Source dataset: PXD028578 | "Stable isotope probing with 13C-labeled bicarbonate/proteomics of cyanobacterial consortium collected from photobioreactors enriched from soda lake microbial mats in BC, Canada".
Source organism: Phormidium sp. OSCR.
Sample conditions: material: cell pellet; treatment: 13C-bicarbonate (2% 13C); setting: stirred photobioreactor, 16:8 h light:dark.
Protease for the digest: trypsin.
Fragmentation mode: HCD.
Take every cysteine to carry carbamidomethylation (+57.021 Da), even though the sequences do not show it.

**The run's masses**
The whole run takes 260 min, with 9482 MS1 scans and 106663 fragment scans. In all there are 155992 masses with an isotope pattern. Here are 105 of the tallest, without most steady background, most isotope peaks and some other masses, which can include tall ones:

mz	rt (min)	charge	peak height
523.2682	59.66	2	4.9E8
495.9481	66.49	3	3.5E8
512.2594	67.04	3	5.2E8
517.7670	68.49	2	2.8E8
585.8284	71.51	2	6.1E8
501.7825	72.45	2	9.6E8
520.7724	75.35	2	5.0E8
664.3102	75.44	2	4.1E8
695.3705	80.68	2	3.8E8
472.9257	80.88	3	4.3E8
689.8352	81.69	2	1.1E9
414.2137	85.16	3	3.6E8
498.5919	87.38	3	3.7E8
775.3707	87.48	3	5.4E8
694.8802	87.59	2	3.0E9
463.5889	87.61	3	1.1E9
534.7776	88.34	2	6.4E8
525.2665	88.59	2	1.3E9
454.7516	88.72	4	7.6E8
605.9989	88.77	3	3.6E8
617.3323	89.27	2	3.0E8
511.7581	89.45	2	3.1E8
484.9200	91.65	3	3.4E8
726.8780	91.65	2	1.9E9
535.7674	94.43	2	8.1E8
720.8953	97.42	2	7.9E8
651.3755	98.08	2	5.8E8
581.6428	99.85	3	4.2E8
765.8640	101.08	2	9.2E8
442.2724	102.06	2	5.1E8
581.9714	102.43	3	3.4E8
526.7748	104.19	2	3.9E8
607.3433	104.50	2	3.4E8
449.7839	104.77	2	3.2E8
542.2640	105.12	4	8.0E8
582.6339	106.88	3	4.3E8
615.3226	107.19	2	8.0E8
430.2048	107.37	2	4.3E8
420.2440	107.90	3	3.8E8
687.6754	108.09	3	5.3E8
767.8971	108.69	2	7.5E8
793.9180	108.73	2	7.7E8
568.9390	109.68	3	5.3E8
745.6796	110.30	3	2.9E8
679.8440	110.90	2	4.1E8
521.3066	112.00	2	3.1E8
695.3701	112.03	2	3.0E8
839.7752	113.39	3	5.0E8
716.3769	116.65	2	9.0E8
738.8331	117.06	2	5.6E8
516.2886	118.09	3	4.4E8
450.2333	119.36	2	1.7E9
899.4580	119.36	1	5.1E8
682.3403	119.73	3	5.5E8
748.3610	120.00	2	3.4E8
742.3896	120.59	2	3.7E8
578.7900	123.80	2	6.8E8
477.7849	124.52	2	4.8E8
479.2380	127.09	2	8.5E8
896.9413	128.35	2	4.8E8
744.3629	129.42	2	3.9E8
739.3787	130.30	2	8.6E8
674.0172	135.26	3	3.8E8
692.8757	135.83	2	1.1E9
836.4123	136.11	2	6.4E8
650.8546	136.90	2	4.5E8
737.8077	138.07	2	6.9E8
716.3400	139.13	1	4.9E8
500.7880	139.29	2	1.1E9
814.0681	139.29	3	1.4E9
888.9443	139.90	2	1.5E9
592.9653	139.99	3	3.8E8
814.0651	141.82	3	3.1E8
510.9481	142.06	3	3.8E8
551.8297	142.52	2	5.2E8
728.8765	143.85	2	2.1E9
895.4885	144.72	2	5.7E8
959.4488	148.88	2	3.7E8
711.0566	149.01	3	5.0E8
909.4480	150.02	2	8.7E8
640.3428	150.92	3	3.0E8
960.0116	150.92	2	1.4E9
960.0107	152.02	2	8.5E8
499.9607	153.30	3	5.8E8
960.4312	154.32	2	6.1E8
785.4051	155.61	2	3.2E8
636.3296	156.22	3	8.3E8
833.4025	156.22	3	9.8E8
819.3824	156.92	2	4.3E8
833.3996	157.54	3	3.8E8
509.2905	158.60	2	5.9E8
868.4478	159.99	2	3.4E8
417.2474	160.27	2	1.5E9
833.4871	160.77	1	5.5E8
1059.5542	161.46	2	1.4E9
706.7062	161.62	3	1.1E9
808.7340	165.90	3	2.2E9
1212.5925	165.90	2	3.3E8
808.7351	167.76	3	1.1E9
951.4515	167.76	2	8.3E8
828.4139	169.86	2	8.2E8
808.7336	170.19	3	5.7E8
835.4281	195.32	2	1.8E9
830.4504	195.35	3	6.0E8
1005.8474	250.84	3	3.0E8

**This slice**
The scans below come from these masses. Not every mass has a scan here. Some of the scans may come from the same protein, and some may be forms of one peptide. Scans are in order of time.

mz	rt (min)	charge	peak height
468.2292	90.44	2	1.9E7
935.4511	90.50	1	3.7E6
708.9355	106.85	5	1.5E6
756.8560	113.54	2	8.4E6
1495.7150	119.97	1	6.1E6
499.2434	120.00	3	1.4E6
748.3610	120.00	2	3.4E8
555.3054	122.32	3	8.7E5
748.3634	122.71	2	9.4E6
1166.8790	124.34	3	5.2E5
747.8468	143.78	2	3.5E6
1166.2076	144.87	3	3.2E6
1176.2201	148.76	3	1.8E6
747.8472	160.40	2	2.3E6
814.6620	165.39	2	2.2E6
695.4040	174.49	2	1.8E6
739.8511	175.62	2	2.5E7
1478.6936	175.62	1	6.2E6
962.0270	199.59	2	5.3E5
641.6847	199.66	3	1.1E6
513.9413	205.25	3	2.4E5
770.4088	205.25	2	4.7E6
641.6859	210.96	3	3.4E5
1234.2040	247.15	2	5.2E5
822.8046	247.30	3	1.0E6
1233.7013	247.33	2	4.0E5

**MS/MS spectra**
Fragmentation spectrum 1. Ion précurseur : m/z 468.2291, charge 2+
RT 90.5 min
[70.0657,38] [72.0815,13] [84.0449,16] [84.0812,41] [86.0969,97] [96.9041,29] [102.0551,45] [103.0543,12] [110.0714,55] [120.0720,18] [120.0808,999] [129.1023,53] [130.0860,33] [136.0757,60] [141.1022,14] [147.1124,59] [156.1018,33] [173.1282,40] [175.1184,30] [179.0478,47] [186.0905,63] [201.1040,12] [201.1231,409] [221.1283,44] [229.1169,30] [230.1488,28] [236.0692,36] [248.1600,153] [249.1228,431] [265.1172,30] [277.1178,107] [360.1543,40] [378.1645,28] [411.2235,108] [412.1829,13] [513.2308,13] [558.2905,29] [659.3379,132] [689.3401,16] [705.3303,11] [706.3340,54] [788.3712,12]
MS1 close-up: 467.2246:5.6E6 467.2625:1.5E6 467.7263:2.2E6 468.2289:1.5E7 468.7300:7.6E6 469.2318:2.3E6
Peak annotations: immonium E-18 at 84.0449, immonium K-17 at 84.0812, immonium E at 102.0551, immonium F at 120.0808, y1-18 at 129.1023, y1-17 at 130.0860, immonium Y at 136.0757, y1 at 147.1124, y2-18 at 230.1488, y2 at 248.1600, a2 at 249.1228, internal-YT at 265.1172, b2 at 277.1178, b3-18 at 360.1543, b3 at 378.1645, y3 at 411.2235, internal-TFY at 412.1829, internal-TFYT at 513.2308, y4 at 558.2905, y5 at 659.3379
Proposed peptide: FETFYTK
Reliability: confident
Alternatives: -

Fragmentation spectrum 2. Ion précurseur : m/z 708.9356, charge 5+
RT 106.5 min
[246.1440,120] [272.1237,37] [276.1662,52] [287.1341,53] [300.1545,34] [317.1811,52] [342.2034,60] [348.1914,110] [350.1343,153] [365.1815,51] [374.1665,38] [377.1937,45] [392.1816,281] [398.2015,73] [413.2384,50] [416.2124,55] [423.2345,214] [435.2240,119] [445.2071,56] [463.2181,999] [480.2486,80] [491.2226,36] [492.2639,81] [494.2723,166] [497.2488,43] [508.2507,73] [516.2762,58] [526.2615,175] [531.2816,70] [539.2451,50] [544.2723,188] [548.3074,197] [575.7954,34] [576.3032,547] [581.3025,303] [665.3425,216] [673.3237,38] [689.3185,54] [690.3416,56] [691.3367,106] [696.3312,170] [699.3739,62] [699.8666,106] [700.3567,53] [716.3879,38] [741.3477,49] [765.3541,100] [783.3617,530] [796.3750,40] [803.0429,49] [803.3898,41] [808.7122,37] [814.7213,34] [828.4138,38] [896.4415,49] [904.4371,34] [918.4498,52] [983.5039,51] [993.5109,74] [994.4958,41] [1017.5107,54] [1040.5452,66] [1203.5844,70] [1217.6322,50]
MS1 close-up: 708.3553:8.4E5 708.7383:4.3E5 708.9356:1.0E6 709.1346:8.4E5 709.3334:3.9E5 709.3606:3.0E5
Peak annotations: y2 at 276.1662, y7(2+) at 392.1816, y3 at 423.2345, y4 at 494.2723, y9(2+) at 497.2488, y5 at 581.3025, y6 at 696.3312, y7-18 at 765.3541, y7 at 783.3617, y8 at 896.4415, y9 at 993.5109
Proposed peptide: (ac)-TTSTSNQM(ox)VKPYQGDPQMGHLSTPISDSAFTR
Reliability: tentative
Alternatives: (ac)-TTSTSNQMVKPYQGDPQM(ox)GHLSTPISDSAFTR (doubtful)

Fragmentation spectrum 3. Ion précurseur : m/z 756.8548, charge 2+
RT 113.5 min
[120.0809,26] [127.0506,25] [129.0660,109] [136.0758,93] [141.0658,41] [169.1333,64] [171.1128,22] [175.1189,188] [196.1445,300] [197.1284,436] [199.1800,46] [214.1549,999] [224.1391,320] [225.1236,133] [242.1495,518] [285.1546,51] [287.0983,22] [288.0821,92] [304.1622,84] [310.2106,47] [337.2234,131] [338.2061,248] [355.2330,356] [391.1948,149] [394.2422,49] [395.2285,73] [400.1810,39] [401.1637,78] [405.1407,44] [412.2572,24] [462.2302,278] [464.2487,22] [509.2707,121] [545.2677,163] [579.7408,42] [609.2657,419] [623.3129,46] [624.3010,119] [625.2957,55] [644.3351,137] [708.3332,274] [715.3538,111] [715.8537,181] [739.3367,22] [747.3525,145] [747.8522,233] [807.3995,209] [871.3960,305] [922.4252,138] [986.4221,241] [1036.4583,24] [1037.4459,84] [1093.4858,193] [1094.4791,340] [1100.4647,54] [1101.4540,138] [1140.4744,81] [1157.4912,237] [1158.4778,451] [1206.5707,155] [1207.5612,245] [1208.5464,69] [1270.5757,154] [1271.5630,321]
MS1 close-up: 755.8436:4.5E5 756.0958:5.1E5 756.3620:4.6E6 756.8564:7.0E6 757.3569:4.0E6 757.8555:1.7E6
Peak annotations: immonium Y at 136.0758, internal-LG at 171.1128, y1 at 175.1189, a2 at 214.1549, b2-18 at 224.1391, b2-17 at 225.1236, b2 at 242.1495, internal-GN(deam)D at 288.0821, y2 at 304.1622, b3-18 at 337.2234, b3-17 at 338.2061, b3 at 355.2330, y3 at 391.1948, b4-18 at 394.2422, b4-17 at 395.2285, internal-LGN(deam)D at 401.1637, b4 at 412.2572, y4 at 462.2302, b5-18 at 509.2707, y5-64 at 545.2677, y10(2+) at 579.7408, y5 at 609.2657, b6-18 at 624.3010, y6-64 at 644.3351, y6 at 708.3332, precursor-18(2+) at 747.8522, y7-64 at 807.3995, y7 at 871.3960, y8-64 at 922.4252, y8 at 986.4221, y9-64 at 1037.4459, y10-64 at 1094.4791, y9 at 1101.4540, y10-18 at 1140.4744, y10 at 1158.4778, y11-64 at 1207.5612, y11 at 1271.5630
Proposed peptide: QLLGN(deam)DYVM(ox)ASER
Reliability: fairly confident
Alternatives: -

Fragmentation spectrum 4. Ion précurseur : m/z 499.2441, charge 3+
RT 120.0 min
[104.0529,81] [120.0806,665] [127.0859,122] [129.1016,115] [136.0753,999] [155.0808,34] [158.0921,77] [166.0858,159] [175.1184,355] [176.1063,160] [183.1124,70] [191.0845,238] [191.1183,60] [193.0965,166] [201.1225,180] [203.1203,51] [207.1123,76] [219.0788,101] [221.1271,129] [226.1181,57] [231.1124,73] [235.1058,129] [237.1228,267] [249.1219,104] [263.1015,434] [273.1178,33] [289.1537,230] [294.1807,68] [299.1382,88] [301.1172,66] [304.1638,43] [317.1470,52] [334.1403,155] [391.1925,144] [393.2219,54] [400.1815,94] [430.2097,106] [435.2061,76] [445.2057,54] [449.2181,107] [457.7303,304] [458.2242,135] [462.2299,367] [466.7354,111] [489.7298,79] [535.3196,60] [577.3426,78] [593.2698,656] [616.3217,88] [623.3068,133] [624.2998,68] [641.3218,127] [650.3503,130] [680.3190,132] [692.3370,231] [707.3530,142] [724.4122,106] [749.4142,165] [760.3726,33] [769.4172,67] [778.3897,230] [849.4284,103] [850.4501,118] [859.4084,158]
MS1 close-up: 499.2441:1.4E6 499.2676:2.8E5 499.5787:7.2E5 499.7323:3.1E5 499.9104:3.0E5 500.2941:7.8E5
Relative to scan 3, the neutral mass is about 16.98 Da lighter. The peaks in common include scan 3's y1, y2, y3 and y4.
Peak annotations: immonium M at 104.0529, immonium Y at 136.0753, y1-17 at 158.0921, y1 at 175.1184, y2 at 304.1638, y3 at 391.1925, internal-LGND at 400.1815, y4-17 at 445.2057, y4 at 462.2299, y5 at 593.2698, b6-18 at 623.3068, b6-17 at 624.2998, b6 at 641.3218, y6 at 692.3370
Proposed peptide: QLLGNDYVMASER
Reliability: confident
Alternatives: -

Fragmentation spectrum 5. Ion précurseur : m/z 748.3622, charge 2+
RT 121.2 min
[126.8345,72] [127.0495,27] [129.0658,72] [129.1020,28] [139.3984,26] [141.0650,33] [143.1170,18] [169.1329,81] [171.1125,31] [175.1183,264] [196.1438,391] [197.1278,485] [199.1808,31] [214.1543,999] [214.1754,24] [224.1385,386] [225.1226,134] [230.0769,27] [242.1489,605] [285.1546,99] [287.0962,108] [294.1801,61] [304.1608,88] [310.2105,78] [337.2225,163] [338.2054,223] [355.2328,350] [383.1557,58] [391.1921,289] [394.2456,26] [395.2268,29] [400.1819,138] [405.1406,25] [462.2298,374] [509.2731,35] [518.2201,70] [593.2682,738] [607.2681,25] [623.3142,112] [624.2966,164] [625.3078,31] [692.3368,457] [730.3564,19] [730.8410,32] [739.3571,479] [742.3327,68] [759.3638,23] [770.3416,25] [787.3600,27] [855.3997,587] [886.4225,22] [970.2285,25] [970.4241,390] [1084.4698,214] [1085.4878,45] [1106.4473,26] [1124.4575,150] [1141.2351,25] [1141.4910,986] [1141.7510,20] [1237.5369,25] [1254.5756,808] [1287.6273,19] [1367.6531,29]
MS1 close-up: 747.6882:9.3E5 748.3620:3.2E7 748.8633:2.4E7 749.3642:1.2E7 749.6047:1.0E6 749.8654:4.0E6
The same neutral mass as scan 4, in a different charge state. Shared peaks include scan 4's y1, y2, y3, y4, y5 and y6.
Peak annotations: internal-LG-28 at 143.1170, internal-LG at 171.1125, y1 at 175.1183, a2 at 214.1543, b2-18 at 224.1385, b2-17 at 225.1226, internal-ND at 230.0769, b2 at 242.1489, internal-LGN at 285.1546, internal-GND at 287.0962, y2 at 304.1608, b3-18 at 337.2225, b3-17 at 338.2054, b3 at 355.2328, y3 at 391.1921, b4-18 at 394.2456, b4-17 at 395.2268, internal-LGND at 400.1819, y4 at 462.2298, b5-17 at 509.2731, y5 at 593.2682, b6-18 at 623.3142, b6-17 at 624.2966, y6 at 692.3368, precursor-18(2+) at 739.3571, b7-17 at 787.3600, y7 at 855.3997, b8-17 at 886.4225, y8 at 970.4241, y9 at 1084.4698, y10-17 at 1124.4575, y10 at 1141.4910, y11-17 at 1237.5369, y11 at 1254.5756, y12 at 1367.6531
Proposed peptide: QLLGNDYVMASER
Reliability: confident
Alternatives: -

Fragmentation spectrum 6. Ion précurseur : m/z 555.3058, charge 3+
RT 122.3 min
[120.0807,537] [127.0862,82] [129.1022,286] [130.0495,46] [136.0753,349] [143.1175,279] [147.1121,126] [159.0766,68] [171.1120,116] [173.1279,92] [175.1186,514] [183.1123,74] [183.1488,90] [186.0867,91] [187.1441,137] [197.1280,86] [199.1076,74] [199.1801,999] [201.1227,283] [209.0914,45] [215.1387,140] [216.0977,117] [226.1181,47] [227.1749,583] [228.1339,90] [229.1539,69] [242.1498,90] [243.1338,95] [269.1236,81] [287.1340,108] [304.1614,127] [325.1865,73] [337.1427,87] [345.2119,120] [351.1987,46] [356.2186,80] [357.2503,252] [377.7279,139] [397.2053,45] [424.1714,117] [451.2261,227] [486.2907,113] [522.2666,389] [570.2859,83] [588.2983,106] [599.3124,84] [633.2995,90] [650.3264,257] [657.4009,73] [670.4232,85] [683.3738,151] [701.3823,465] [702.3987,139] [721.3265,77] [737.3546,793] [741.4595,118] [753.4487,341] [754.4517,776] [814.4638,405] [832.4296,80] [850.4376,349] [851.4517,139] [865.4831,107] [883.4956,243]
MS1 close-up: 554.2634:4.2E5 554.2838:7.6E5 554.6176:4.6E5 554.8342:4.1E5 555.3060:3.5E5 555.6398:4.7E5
Peak annotations: b2-18(2+) at 120.0807, y1 at 175.1186, y3(2+) at 226.1181, y2-17 at 287.1340, y2 at 304.1614, b6(2+) at 351.1987, y3 at 451.2261, y4 at 522.2666, b5-18 at 570.2859, b5 at 588.2983, y5-17 at 633.2995, y5 at 650.3264, b6-18 at 683.3738, b6 at 701.3823, y6 at 737.3546, b7 at 814.4638, y7-18 at 832.4296, y7 at 850.4376
Proposed peptide: KQTETLLLSQAFER
Reliability: confident
Alternatives: -

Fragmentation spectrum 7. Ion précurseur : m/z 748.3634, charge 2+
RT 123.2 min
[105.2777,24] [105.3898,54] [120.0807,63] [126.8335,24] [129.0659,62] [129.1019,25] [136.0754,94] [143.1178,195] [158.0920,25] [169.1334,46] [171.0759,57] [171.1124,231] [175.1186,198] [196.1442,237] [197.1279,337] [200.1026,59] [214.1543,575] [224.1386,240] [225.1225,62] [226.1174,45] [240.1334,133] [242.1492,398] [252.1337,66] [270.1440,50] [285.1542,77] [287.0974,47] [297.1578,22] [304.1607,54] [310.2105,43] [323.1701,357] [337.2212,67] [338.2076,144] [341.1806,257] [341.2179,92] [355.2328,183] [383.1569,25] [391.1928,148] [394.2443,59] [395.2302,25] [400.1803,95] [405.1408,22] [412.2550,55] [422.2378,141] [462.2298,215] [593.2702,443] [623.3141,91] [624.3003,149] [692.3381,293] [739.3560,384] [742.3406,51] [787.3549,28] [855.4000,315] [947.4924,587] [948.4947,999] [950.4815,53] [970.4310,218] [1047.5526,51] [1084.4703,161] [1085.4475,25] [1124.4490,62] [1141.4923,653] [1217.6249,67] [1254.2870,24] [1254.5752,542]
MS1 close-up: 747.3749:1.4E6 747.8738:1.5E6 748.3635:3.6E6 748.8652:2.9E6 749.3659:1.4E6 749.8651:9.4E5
The same neutral mass as scan 4, in a different charge state, but 3 min later. Shared peaks include that scan's y1, y2, y3, y4, y5 and y6.
Peak annotations: immonium Y at 136.0754, internal-LG-28 at 143.1178, y1-17 at 158.0920, internal-LG at 171.1124, y1 at 175.1186, a2 at 214.1543, b2-18 at 224.1386, b2-17 at 225.1225, b2 at 242.1492, internal-LGN at 285.1542, internal-GND at 287.0974, y2 at 304.1607, b3-18 at 337.2212, b3-17 at 338.2076, b3 at 355.2328, y3 at 391.1928, b4-18 at 394.2443, b4-17 at 395.2302, internal-LGND at 400.1803, b4 at 412.2550, y4 at 462.2298, y5 at 593.2702, b6-18 at 623.3141, b6-17 at 624.3003, y6 at 692.3381, precursor-18(2+) at 739.3560, b7-17 at 787.3549, y7 at 855.4000, y8 at 970.4310, y9 at 1084.4703, y10 at 1141.4923, y11 at 1254.5752
Proposed peptide: QLLGNDYVMASER
Reliability: confident
Alternatives: -

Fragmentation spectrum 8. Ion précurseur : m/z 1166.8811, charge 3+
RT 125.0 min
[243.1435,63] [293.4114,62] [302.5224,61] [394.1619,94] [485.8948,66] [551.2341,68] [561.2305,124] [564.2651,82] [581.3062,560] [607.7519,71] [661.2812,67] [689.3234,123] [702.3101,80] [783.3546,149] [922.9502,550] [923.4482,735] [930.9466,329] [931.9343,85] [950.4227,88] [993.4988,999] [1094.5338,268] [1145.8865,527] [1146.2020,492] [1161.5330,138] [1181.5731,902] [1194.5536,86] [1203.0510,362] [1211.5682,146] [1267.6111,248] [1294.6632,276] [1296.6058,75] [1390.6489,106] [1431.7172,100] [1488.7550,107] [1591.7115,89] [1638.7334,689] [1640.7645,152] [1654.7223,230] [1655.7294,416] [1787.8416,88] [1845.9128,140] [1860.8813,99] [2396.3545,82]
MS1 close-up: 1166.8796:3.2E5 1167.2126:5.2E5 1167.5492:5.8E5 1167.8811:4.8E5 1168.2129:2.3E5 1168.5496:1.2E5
Peak annotations: internal-PYQGD at 561.2305, y5 at 581.3062, b7-18 at 702.3101, y7 at 783.3546, y17(2+) at 930.9466, b9 at 950.4227, y9 at 993.4988, y10 at 1094.5338, y11 at 1181.5731, b22(2+) at 1203.0510, y12 at 1294.6632, y13 at 1431.7172, y14 at 1488.7550, b15 at 1638.7334, y17 at 1860.8813
Proposed peptide: TTSTSNQMVKPYQGDPQM(ox)GHLSTPISDSAFTR
Reliability: leaning
Alternatives: TTSTSNQM(ox)VKPYQGDPQMGHLSTPISDSAFTR (doubtful)

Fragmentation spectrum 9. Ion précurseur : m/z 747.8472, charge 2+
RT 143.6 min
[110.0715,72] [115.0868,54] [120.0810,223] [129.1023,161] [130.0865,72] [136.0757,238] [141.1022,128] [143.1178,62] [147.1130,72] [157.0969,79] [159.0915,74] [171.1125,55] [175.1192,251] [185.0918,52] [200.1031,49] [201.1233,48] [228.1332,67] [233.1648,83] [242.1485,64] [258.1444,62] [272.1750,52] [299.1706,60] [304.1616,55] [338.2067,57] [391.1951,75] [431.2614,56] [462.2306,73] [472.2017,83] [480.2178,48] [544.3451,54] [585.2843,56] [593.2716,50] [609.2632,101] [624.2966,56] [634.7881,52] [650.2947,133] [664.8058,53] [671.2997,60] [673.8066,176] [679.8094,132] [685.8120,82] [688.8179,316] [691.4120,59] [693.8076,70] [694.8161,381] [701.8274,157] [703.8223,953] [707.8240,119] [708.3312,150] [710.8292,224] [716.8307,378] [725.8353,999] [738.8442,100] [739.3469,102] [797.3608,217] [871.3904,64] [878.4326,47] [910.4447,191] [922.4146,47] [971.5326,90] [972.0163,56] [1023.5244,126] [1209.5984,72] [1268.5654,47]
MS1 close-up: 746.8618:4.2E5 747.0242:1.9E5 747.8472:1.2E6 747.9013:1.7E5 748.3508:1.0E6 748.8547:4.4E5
Compared with scan 5, the neutral mass is about 1.03 Da lighter. Shared peaks include that scan's y1, y2, y3 and y4.
Peak annotations: immonium Y at 136.0757, y1 at 175.1192, y2 at 304.1616, b3 at 338.2067, y3 at 391.1951, y4 at 462.2306, y5 at 609.2632, b6 at 624.2966, y6 at 708.3312, precursor-18(2+) at 738.8442, precursor-18(2+) 13C at 739.3469, y7 at 871.3904
Proposed peptide: (pyro)-QLLGNDYVM(ox)ASER
Reliability: confident
Alternatives: -

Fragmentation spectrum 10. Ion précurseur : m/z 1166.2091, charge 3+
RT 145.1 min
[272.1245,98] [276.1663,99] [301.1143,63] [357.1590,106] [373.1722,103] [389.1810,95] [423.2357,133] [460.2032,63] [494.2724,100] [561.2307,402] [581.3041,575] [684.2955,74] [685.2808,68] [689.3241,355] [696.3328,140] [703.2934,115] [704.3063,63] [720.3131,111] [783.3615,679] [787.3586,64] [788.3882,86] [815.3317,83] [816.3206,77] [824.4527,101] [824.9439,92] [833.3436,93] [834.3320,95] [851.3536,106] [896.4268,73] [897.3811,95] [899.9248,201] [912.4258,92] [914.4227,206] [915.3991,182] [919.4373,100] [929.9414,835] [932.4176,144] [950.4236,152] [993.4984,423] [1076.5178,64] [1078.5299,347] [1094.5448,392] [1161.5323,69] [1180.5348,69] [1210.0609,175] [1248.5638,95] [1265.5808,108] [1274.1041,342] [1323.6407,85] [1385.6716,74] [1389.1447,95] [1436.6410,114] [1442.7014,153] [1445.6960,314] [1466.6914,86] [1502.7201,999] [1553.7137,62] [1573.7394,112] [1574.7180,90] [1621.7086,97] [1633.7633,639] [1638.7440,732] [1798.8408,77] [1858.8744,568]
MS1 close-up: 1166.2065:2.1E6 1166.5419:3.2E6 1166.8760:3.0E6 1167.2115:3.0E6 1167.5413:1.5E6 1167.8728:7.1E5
Peak annotations: no ion series assigned
Proposed peptide: unknown

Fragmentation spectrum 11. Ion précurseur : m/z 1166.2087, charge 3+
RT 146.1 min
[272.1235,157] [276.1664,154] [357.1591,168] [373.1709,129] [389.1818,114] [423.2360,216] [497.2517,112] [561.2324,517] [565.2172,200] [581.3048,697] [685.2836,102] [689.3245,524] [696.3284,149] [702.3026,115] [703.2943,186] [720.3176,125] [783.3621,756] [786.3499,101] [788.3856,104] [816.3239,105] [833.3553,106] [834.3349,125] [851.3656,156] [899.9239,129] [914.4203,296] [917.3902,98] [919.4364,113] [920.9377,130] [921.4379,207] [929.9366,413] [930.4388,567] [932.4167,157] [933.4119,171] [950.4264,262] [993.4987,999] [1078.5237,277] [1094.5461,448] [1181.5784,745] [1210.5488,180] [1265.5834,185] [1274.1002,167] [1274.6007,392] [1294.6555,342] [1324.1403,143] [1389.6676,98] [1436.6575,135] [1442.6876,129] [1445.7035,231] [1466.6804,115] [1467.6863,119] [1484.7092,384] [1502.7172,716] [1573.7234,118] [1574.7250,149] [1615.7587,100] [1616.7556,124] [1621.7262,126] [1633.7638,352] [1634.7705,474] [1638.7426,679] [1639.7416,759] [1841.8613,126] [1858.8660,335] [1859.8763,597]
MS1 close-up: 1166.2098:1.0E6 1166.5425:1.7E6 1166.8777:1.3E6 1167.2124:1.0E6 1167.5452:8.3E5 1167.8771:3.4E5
Peak annotations: no ion series assigned
Proposed peptide: unassigned

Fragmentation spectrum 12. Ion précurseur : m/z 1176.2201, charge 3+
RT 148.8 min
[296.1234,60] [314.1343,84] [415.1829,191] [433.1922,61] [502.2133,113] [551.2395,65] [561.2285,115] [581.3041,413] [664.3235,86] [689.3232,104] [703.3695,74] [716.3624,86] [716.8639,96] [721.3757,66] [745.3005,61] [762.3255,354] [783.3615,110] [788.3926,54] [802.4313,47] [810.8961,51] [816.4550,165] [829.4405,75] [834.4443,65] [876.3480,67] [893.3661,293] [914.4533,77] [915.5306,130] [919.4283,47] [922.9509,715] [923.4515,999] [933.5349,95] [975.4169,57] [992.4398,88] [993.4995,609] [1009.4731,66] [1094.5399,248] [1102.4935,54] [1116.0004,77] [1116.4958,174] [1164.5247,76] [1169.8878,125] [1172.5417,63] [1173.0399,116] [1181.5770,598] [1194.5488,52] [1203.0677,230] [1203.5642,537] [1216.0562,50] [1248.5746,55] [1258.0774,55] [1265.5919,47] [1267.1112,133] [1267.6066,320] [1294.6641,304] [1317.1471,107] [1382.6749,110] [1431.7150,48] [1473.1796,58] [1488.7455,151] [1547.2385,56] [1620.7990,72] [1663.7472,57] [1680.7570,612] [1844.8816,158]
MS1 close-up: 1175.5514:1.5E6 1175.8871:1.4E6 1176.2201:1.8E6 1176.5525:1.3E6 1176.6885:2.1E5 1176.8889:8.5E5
Peak annotations: no ion series assigned
Proposed peptide: unassigned

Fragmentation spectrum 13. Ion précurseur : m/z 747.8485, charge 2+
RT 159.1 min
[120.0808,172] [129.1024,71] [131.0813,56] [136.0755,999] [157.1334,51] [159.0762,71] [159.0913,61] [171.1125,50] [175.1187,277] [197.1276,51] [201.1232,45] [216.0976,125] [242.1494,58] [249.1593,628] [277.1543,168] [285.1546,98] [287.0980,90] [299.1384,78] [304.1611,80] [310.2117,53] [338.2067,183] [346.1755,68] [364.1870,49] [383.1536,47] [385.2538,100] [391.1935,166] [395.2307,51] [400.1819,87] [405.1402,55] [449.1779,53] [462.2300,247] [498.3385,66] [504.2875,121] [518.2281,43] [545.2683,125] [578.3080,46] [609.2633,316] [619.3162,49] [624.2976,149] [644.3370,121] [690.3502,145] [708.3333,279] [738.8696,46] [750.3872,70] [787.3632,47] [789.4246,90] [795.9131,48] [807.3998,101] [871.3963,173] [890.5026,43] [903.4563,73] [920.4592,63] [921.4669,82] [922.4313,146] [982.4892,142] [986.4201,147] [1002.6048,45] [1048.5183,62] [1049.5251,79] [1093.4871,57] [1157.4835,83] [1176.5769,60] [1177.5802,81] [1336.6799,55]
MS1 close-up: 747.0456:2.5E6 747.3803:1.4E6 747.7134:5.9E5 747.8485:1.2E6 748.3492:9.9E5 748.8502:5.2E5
Same precursor as scan 9, but 15 min later. Shared peaks include that scan's b6, y1, y2, y3, y4, y5, y6 and y7.
Peak annotations: internal-AS-28 at 131.0813, immonium Y at 136.0755, internal-AS at 159.0762, internal-LG at 171.1125, y1 at 175.1187, a2 at 197.1276, internal-LGN at 285.1546, internal-GND at 287.0980, y2 at 304.1611, a3 at 310.2117, b3 at 338.2067, y3 at 391.1935, b4 at 395.2307, internal-LGND at 400.1819, y4 at 462.2300, y5-64 at 545.2683, y5 at 609.2633, b6 at 624.2976, y6-64 at 644.3370, y6 at 708.3333, b7 at 787.3632, y7-64 at 807.3998, y7 at 871.3963, y8-64 at 922.4313, y8 at 986.4201, y10-64 at 1093.4871, y10 at 1157.4835
Proposed peptide: (pyro)-QLLGNDYVM(ox)ASER
Reliability: confident
Alternatives: -

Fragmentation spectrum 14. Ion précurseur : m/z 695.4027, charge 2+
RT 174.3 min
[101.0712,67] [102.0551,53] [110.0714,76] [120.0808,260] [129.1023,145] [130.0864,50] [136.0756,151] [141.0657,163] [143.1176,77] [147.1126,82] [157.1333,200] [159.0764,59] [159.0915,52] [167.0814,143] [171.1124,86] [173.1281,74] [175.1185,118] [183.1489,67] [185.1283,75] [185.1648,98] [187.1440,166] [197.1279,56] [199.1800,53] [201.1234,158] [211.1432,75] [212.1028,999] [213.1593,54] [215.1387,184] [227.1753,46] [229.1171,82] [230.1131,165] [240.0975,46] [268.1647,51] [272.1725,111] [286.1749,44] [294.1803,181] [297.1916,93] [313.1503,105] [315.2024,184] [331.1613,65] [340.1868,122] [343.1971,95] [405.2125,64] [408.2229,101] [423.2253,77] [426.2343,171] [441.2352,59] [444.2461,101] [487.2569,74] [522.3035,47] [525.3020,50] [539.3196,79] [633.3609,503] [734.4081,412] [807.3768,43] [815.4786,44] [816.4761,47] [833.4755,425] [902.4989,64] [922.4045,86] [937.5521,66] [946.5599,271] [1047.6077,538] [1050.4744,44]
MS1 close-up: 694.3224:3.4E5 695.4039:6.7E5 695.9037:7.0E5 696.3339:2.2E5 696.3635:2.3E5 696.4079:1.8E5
Peak annotations: immonium E at 102.0551, immonium F at 120.0808, y1-18 at 129.1023, y1-17 at 130.0864, b2-18 at 141.0657, y1 at 147.1126, internal-AI-28 at 157.1333, b2 at 159.0764, internal-VT-28 at 173.1281, internal-PL-28 at 183.1489, internal-AI at 185.1283, internal-LV-28 at 185.1648, internal-IT-28 at 187.1440, internal-IT-18 at 197.1279, internal-VT at 201.1234, internal-PL at 211.1432, b3-18 at 212.1028, internal-LV at 213.1593, internal-IT at 215.1387, b3 at 230.1131, internal-TAI-18 at 268.1647, internal-TAI at 286.1749, y2 at 294.1803, a4 at 315.2024, internal-PLE at 340.1868, b4 at 343.1971, y3-18 at 405.2125, y3 at 423.2253, b5-18 at 426.2343, internal-TPLE at 441.2352, b5 at 444.2461, internal-PLEF at 487.2569, b6-18 at 539.3196, y5 at 633.3609, y6 at 734.4081, y7 at 833.4755, y8 at 946.5599, y9 at 1047.6077
Proposed peptide: GTAITLVTPLEFK
Reliability: confident
Alternatives: -

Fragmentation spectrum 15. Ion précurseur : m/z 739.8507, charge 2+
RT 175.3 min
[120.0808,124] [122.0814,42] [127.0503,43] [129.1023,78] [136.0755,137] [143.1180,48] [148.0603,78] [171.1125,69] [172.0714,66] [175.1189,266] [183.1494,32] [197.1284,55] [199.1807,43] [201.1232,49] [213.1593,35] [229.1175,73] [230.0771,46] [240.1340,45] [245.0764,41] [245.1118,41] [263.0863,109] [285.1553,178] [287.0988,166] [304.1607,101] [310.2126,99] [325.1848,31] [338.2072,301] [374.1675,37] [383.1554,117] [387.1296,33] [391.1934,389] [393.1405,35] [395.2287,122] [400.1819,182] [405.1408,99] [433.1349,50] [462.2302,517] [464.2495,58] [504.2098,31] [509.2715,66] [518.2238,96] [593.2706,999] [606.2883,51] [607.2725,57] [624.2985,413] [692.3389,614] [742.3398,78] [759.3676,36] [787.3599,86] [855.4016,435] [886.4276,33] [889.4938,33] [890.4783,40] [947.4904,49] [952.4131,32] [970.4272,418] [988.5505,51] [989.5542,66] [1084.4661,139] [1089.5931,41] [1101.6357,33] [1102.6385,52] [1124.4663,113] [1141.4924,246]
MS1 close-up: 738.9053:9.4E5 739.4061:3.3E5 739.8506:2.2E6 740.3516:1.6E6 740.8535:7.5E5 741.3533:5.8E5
Against scan 9, the neutral mass is about 15.99 Da lighter. Shared peaks include that scan's b3, b6, y1, y2, y3 and y4. Moved by the same mass: that scan's y5 to 593.2706, y6 to 692.3389, y7 to 855.4016.
Peak annotations: immonium Y at 136.0755, internal-LG-28 at 143.1180, internal-LG at 171.1125, internal-GN at 172.0714, y1 at 175.1189, a2 at 197.1284, internal-ND at 230.0771, internal-LGN at 285.1553, internal-GND at 287.0988, y2 at 304.1607, a3 at 310.2126, b3 at 338.2072, y3-17 at 374.1675, y3 at 391.1934, internal-NDY at 393.1405, b4 at 395.2287, internal-LGND at 400.1819, y4 at 462.2302, b5 at 509.2715, y5 at 593.2706, b6-18 at 606.2883, b6-17 at 607.2725, b6 at 624.2985, y6 at 692.3389, a7 at 759.3676, b7 at 787.3599, y7 at 855.4016, b8 at 886.4276, y8-18 at 952.4131, y8 at 970.4272, y9 at 1084.4661, y10-17 at 1124.4663, y10 at 1141.4924
Proposed peptide: (pyro)-QLLGNDYVMASER
Reliability: confident
Alternatives: -

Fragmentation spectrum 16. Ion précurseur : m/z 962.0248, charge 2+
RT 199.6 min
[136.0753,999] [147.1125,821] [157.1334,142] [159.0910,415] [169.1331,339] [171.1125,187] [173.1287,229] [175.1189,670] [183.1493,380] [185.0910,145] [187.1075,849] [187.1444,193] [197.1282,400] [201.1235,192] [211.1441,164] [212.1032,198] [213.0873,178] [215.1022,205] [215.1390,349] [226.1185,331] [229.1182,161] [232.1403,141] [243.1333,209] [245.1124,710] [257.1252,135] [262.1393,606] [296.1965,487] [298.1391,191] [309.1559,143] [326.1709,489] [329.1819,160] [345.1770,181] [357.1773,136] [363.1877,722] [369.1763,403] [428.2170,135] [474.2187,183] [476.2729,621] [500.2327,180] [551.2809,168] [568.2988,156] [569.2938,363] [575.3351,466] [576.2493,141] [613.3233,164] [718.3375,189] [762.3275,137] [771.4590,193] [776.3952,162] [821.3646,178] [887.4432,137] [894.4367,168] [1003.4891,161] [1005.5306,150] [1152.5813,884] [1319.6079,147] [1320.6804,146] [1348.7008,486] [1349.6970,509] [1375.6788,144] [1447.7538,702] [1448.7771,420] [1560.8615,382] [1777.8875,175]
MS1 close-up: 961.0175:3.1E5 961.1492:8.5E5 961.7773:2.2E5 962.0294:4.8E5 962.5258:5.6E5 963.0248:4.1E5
Peak annotations: y1 at 147.1125, y2-17 at 245.1124, y2 at 262.1393, internal-PVV at 296.1965, y3-18 at 345.1770, y3 at 363.1877, y4 at 476.2729, y5 at 575.3351, y7 at 771.4590, b7-17 at 887.4432, b9 at 1152.5813, b11 at 1348.7008, b11 13C at 1349.6970, b12 at 1447.7538, b13 at 1560.8615
Proposed peptide: RLPNFFETFPVVLTDK
Reliability: fairly confident
Alternatives: -

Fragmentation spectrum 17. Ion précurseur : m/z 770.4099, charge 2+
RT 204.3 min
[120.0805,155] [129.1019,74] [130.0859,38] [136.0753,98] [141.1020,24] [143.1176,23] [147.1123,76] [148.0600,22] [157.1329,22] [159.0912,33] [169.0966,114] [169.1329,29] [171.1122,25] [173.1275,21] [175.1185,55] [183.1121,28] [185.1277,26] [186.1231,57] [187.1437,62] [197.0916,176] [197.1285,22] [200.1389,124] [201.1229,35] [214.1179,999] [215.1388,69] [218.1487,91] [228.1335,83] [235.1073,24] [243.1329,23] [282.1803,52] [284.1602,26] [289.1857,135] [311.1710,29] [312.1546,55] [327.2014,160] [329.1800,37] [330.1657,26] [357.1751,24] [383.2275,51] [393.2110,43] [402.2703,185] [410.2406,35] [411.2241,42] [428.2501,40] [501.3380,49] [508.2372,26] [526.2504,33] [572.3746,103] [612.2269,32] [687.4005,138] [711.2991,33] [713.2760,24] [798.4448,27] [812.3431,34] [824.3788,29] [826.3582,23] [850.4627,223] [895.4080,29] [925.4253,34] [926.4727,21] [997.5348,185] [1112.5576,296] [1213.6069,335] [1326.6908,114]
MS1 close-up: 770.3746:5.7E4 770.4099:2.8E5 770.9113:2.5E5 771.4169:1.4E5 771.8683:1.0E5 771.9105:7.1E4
Peak annotations: immonium F at 120.0805, y1-18 at 129.1019, y1-17 at 130.0859, immonium Y at 136.0753, internal-AV-28 at 143.1176, y1 at 147.1123, internal-LA-28 at 157.1329, internal-AV at 171.1122, internal-LA at 185.1277, a2 at 186.1231, internal-LT-28 at 187.1437, b2-17 at 197.0916, internal-LT-18 at 197.1285, y2-18 at 200.1389, y2-17 at 201.1229, b2 at 214.1179, internal-LT at 215.1388, y2 at 218.1487, internal-NL at 228.1335, y3 at 289.1857, internal-NLT-18 at 311.1710, internal-LTD-18 at 312.1546, b3 at 327.2014, internal-NLT at 329.1800, internal-LTD at 330.1657, y4 at 402.2703, b4-18 at 410.2406, b4-17 at 411.2241, b4 at 428.2501, y5 at 501.3380, b5-17 at 526.2504, y6 at 572.3746, y7 at 687.4005, y8 at 850.4627, y9 at 997.5348, y10 at 1112.5576, y11 at 1213.6069, y12 at 1326.6908
Proposed peptide: VNLTDFYDAVLAAK
Reliability: confident
Alternatives: -

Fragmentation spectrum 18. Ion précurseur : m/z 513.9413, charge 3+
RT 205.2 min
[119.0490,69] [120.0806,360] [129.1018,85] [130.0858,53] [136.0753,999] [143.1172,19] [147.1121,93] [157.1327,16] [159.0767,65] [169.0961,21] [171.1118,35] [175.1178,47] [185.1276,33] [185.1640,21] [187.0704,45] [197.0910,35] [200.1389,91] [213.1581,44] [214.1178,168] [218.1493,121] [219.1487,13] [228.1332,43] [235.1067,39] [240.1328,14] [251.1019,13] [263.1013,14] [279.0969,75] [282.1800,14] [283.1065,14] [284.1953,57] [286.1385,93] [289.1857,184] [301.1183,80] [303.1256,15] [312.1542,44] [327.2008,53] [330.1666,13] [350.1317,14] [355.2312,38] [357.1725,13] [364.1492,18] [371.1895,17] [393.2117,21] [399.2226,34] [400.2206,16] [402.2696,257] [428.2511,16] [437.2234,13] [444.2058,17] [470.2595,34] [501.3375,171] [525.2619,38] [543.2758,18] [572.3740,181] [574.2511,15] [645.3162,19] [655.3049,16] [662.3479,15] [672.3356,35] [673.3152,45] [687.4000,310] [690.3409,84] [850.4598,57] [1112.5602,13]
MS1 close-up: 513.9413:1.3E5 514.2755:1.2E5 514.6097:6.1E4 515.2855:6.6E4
Same neutral mass as scan 17, in a different charge state. Shared peaks include that scan's y2, y3, y4, y5, y6, y7, y8 and y10.
Peak annotations: immonium F at 120.0806, y1-18 at 129.1018, y1-17 at 130.0858, immonium Y at 136.0753, internal-AV-28 at 143.1172, y1 at 147.1121, internal-LA-28 at 157.1327, internal-DA-28 at 159.0767, internal-AV at 171.1118, internal-LA at 185.1276, internal-VL-28 at 185.1640, internal-DA at 187.0704, b2-17 at 197.0910, y2-18 at 200.1389, internal-VL at 213.1581, b2 at 214.1178, y2 at 218.1493, internal-NL at 228.1332, internal-DF-28 at 235.1067, internal-YD-28 at 251.1019, internal-DF at 263.1013, internal-YD at 279.0969, internal-AVL at 284.1953, internal-DAV at 286.1385, y3 at 289.1857, internal-LTD-18 at 312.1542, b3 at 327.2008, internal-LTD at 330.1666, internal-YDA at 350.1317, internal-AVLA at 355.2312, internal-TDF at 364.1492, internal-DAVL at 399.2226, y4 at 402.2696, b4 at 428.2511, internal-NLTD at 444.2058, y5 at 501.3375, b5-18 at 525.2619, b5 at 543.2758, y6 at 572.3740, a6 at 662.3479, b6-18 at 672.3356, b6-17 at 673.3152, y7 at 687.4000, b6 at 690.3409, y8 at 850.4598, y10 at 1112.5602
Proposed peptide: VNLTDFYDAVLAAK
Reliability: confident
Alternatives: -

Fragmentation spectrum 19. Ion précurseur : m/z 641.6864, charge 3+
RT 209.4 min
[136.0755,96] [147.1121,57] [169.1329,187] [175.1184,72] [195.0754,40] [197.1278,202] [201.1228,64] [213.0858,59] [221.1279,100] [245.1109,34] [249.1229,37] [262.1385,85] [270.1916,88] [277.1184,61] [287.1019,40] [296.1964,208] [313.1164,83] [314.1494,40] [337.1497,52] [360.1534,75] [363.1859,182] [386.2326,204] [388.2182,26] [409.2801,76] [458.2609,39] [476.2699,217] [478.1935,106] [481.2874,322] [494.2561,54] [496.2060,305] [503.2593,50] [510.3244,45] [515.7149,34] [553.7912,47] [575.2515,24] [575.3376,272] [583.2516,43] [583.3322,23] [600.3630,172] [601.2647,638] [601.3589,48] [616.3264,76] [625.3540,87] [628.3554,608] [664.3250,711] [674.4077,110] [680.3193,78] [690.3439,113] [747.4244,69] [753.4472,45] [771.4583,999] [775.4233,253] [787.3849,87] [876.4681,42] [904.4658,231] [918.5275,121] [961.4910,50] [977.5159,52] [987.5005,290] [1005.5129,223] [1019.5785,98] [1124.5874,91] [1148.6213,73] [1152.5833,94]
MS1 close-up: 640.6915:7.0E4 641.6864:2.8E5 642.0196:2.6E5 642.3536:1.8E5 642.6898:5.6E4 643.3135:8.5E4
Same neutral mass as scan 16, at another charge, but 10 min later. The peaks in common include that scan's b9, y1, y2, y3, y4, y5 and y7.
Peak annotations: y1 at 147.1121, internal-PV-28 at 169.1329, b3-18(2+) at 175.1184, internal-PV at 197.1278, internal-TF-28 at 221.1279, y2-17 at 245.1109, internal-TF at 249.1229, y2 at 262.1385, b2 at 270.1916, internal-FE at 277.1184, internal-PVV at 296.1964, y3 at 363.1859, y7(2+) at 386.2326, b6(2+) at 388.2182, internal-PVVL at 409.2801, y4-18 at 458.2609, y4 at 476.2699, b4 at 481.2874, b8-18(2+) at 494.2561, b8(2+) at 503.2593, internal-PVVLT at 510.3244, y5 at 575.3376, a5 at 600.3630, internal-PVVLTD at 625.3540, b5 at 628.3554, y6 at 674.4077, a6 at 747.4244, y7-18 at 753.4472, y7 at 771.4583, b6 at 775.4233, a7 at 876.4681, b7 at 904.4658, y8 at 918.5275, a8 at 977.5159, b8-18 at 987.5005, b8 at 1005.5129, y9 at 1019.5785, a9 at 1124.5874, y10 at 1148.6213, b9 at 1152.5833
Proposed peptide: RLPNFFETFPVVLTDK
Reliability: confident
Alternatives: -

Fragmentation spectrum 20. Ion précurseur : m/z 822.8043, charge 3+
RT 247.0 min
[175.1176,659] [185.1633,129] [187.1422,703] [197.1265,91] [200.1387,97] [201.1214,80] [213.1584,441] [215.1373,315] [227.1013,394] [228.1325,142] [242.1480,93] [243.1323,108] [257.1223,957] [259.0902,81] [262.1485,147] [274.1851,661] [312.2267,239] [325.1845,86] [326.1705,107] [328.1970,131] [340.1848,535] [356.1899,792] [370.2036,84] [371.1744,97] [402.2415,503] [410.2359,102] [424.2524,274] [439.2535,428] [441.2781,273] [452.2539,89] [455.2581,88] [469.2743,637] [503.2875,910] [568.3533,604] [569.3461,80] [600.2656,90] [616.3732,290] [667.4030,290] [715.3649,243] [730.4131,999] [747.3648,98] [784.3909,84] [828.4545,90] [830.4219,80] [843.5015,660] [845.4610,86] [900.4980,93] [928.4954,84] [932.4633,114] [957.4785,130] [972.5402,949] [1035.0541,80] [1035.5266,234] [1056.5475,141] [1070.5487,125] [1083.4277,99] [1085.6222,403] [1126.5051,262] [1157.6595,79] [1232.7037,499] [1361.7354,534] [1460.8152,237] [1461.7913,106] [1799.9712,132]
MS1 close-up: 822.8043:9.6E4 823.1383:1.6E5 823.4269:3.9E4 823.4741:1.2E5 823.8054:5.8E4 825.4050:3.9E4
Peak annotations: y1 at 175.1176, internal-VL-28 at 185.1633, internal-LT-28 at 187.1422, internal-VP at 197.1265, internal-QV-28 at 200.1387, internal-VL at 213.1584, internal-LT at 215.1373, internal-PE at 227.1013, internal-QV at 228.1325, internal-EL at 243.1323, b3 at 257.1223, y2 at 274.1851, internal-VLV at 312.2267, internal-VPE at 326.1705, a4 at 328.1970, internal-PEL at 340.1848, b4 at 356.1899, y3 at 402.2415, internal-VPEL at 439.2535, a5 at 441.2781, b5-17 at 452.2539, b5 at 469.2743, y4 at 503.2875, y5 at 616.3732, b7 at 667.4030, internal-PELVEF at 715.3649, y6 at 730.4131, y7 at 843.5015, y15(2+) at 900.4980, y8 at 972.5402, y9 at 1085.6222, y10 at 1232.7037, y11 at 1361.7354, y12 at 1460.8152, y15 at 1799.9712
Proposed peptide: GAQVLVVPELVEFLELNLTQVR
Reliability: confident
Alternatives: -

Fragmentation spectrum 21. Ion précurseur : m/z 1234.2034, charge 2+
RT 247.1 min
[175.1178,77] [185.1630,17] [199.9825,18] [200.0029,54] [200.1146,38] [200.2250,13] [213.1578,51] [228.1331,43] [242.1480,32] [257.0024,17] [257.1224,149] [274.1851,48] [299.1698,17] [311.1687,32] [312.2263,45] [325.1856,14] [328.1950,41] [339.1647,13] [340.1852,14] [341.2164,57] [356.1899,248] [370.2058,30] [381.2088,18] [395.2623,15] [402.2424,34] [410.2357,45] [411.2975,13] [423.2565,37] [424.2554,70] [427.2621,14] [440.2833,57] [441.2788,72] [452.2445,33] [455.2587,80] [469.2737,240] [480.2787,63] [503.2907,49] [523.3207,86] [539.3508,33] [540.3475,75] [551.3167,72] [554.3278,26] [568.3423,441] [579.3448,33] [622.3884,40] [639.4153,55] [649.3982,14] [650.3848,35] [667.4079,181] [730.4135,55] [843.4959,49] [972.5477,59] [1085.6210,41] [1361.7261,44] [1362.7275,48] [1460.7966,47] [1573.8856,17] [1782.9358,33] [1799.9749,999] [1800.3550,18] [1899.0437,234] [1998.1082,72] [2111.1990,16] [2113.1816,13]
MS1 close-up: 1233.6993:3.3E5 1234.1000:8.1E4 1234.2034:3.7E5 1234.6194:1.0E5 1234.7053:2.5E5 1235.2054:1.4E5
Peak annotations: y1 at 175.1178, internal-VL-28 at 185.1630, internal-VL at 213.1578, internal-QV at 228.1331, b3 at 257.1224, y2 at 274.1851, internal-AQV at 299.1698, internal-VLV at 312.2263, a4 at 328.1950, b4-17 at 339.1647, internal-PEL at 340.1852, internal-QVL at 341.2164, b4 at 356.1899, y3 at 402.2424, internal-QVLV at 440.2833, a5 at 441.2788, b5-17 at 452.2445, b5 at 469.2737, y4 at 503.2907, a6 at 540.3475, b6-17 at 551.3167, b6 at 568.3423, a7 at 639.4153, b7-18 at 649.3982, b7-17 at 650.3848, b7 at 667.4079, y6 at 730.4135, y7 at 843.4959, y8 at 972.5477, y9 at 1085.6210, y11 at 1361.7261, y11 13C at 1362.7275, y12 at 1460.7966, y13 at 1573.8856, y15-17 at 1782.9358, y15 at 1799.9749, y16 at 1899.0437, y17 at 1998.1082, y18 at 2111.1990
Proposed peptide: GAQVLVVPELVEFLELNLTQVR at M+1
Reliability: confident
Alternatives: -

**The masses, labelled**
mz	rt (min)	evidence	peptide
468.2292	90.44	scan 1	FETFYTK
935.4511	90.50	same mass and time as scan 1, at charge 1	FETFYTK
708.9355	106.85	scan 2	(ac)-TTSTSNQM(ox)VKPYQGDPQMGHLSTPISDSAFTR (site uncertain)
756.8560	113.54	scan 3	QLLGN(deam)DYVM(ox)ASER
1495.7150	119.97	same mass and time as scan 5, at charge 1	QLLGNDYVMASER
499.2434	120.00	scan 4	QLLGNDYVMASER
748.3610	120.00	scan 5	QLLGNDYVMASER
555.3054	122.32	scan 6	KQTETLLLSQAFER
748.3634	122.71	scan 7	QLLGNDYVMASER
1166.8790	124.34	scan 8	TTSTSNQMVKPYQGDPQM(ox)GHLSTPISDSAFTR (site uncertain)
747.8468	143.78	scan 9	(pyro)-QLLGNDYVM(ox)ASER
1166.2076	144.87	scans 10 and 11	unknown
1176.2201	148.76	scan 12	unknown
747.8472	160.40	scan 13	(pyro)-QLLGNDYVM(ox)ASER
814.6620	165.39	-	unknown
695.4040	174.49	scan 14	GTAITLVTPLEFK
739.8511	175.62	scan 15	(pyro)-QLLGNDYVMASER
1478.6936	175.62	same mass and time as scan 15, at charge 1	(pyro)-QLLGNDYVMASER
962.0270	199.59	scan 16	RLPNFFETFPVVLTDK
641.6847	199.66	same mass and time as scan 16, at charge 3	RLPNFFETFPVVLTDK
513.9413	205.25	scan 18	VNLTDFYDAVLAAK
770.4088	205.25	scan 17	VNLTDFYDAVLAAK
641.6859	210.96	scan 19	RLPNFFETFPVVLTDK
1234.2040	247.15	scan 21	GAQVLVVPELVEFLELNLTQVR at M+1
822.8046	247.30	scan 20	GAQVLVVPELVEFLELNLTQVR
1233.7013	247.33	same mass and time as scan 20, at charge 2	GAQVLVVPELVEFLELNLTQVR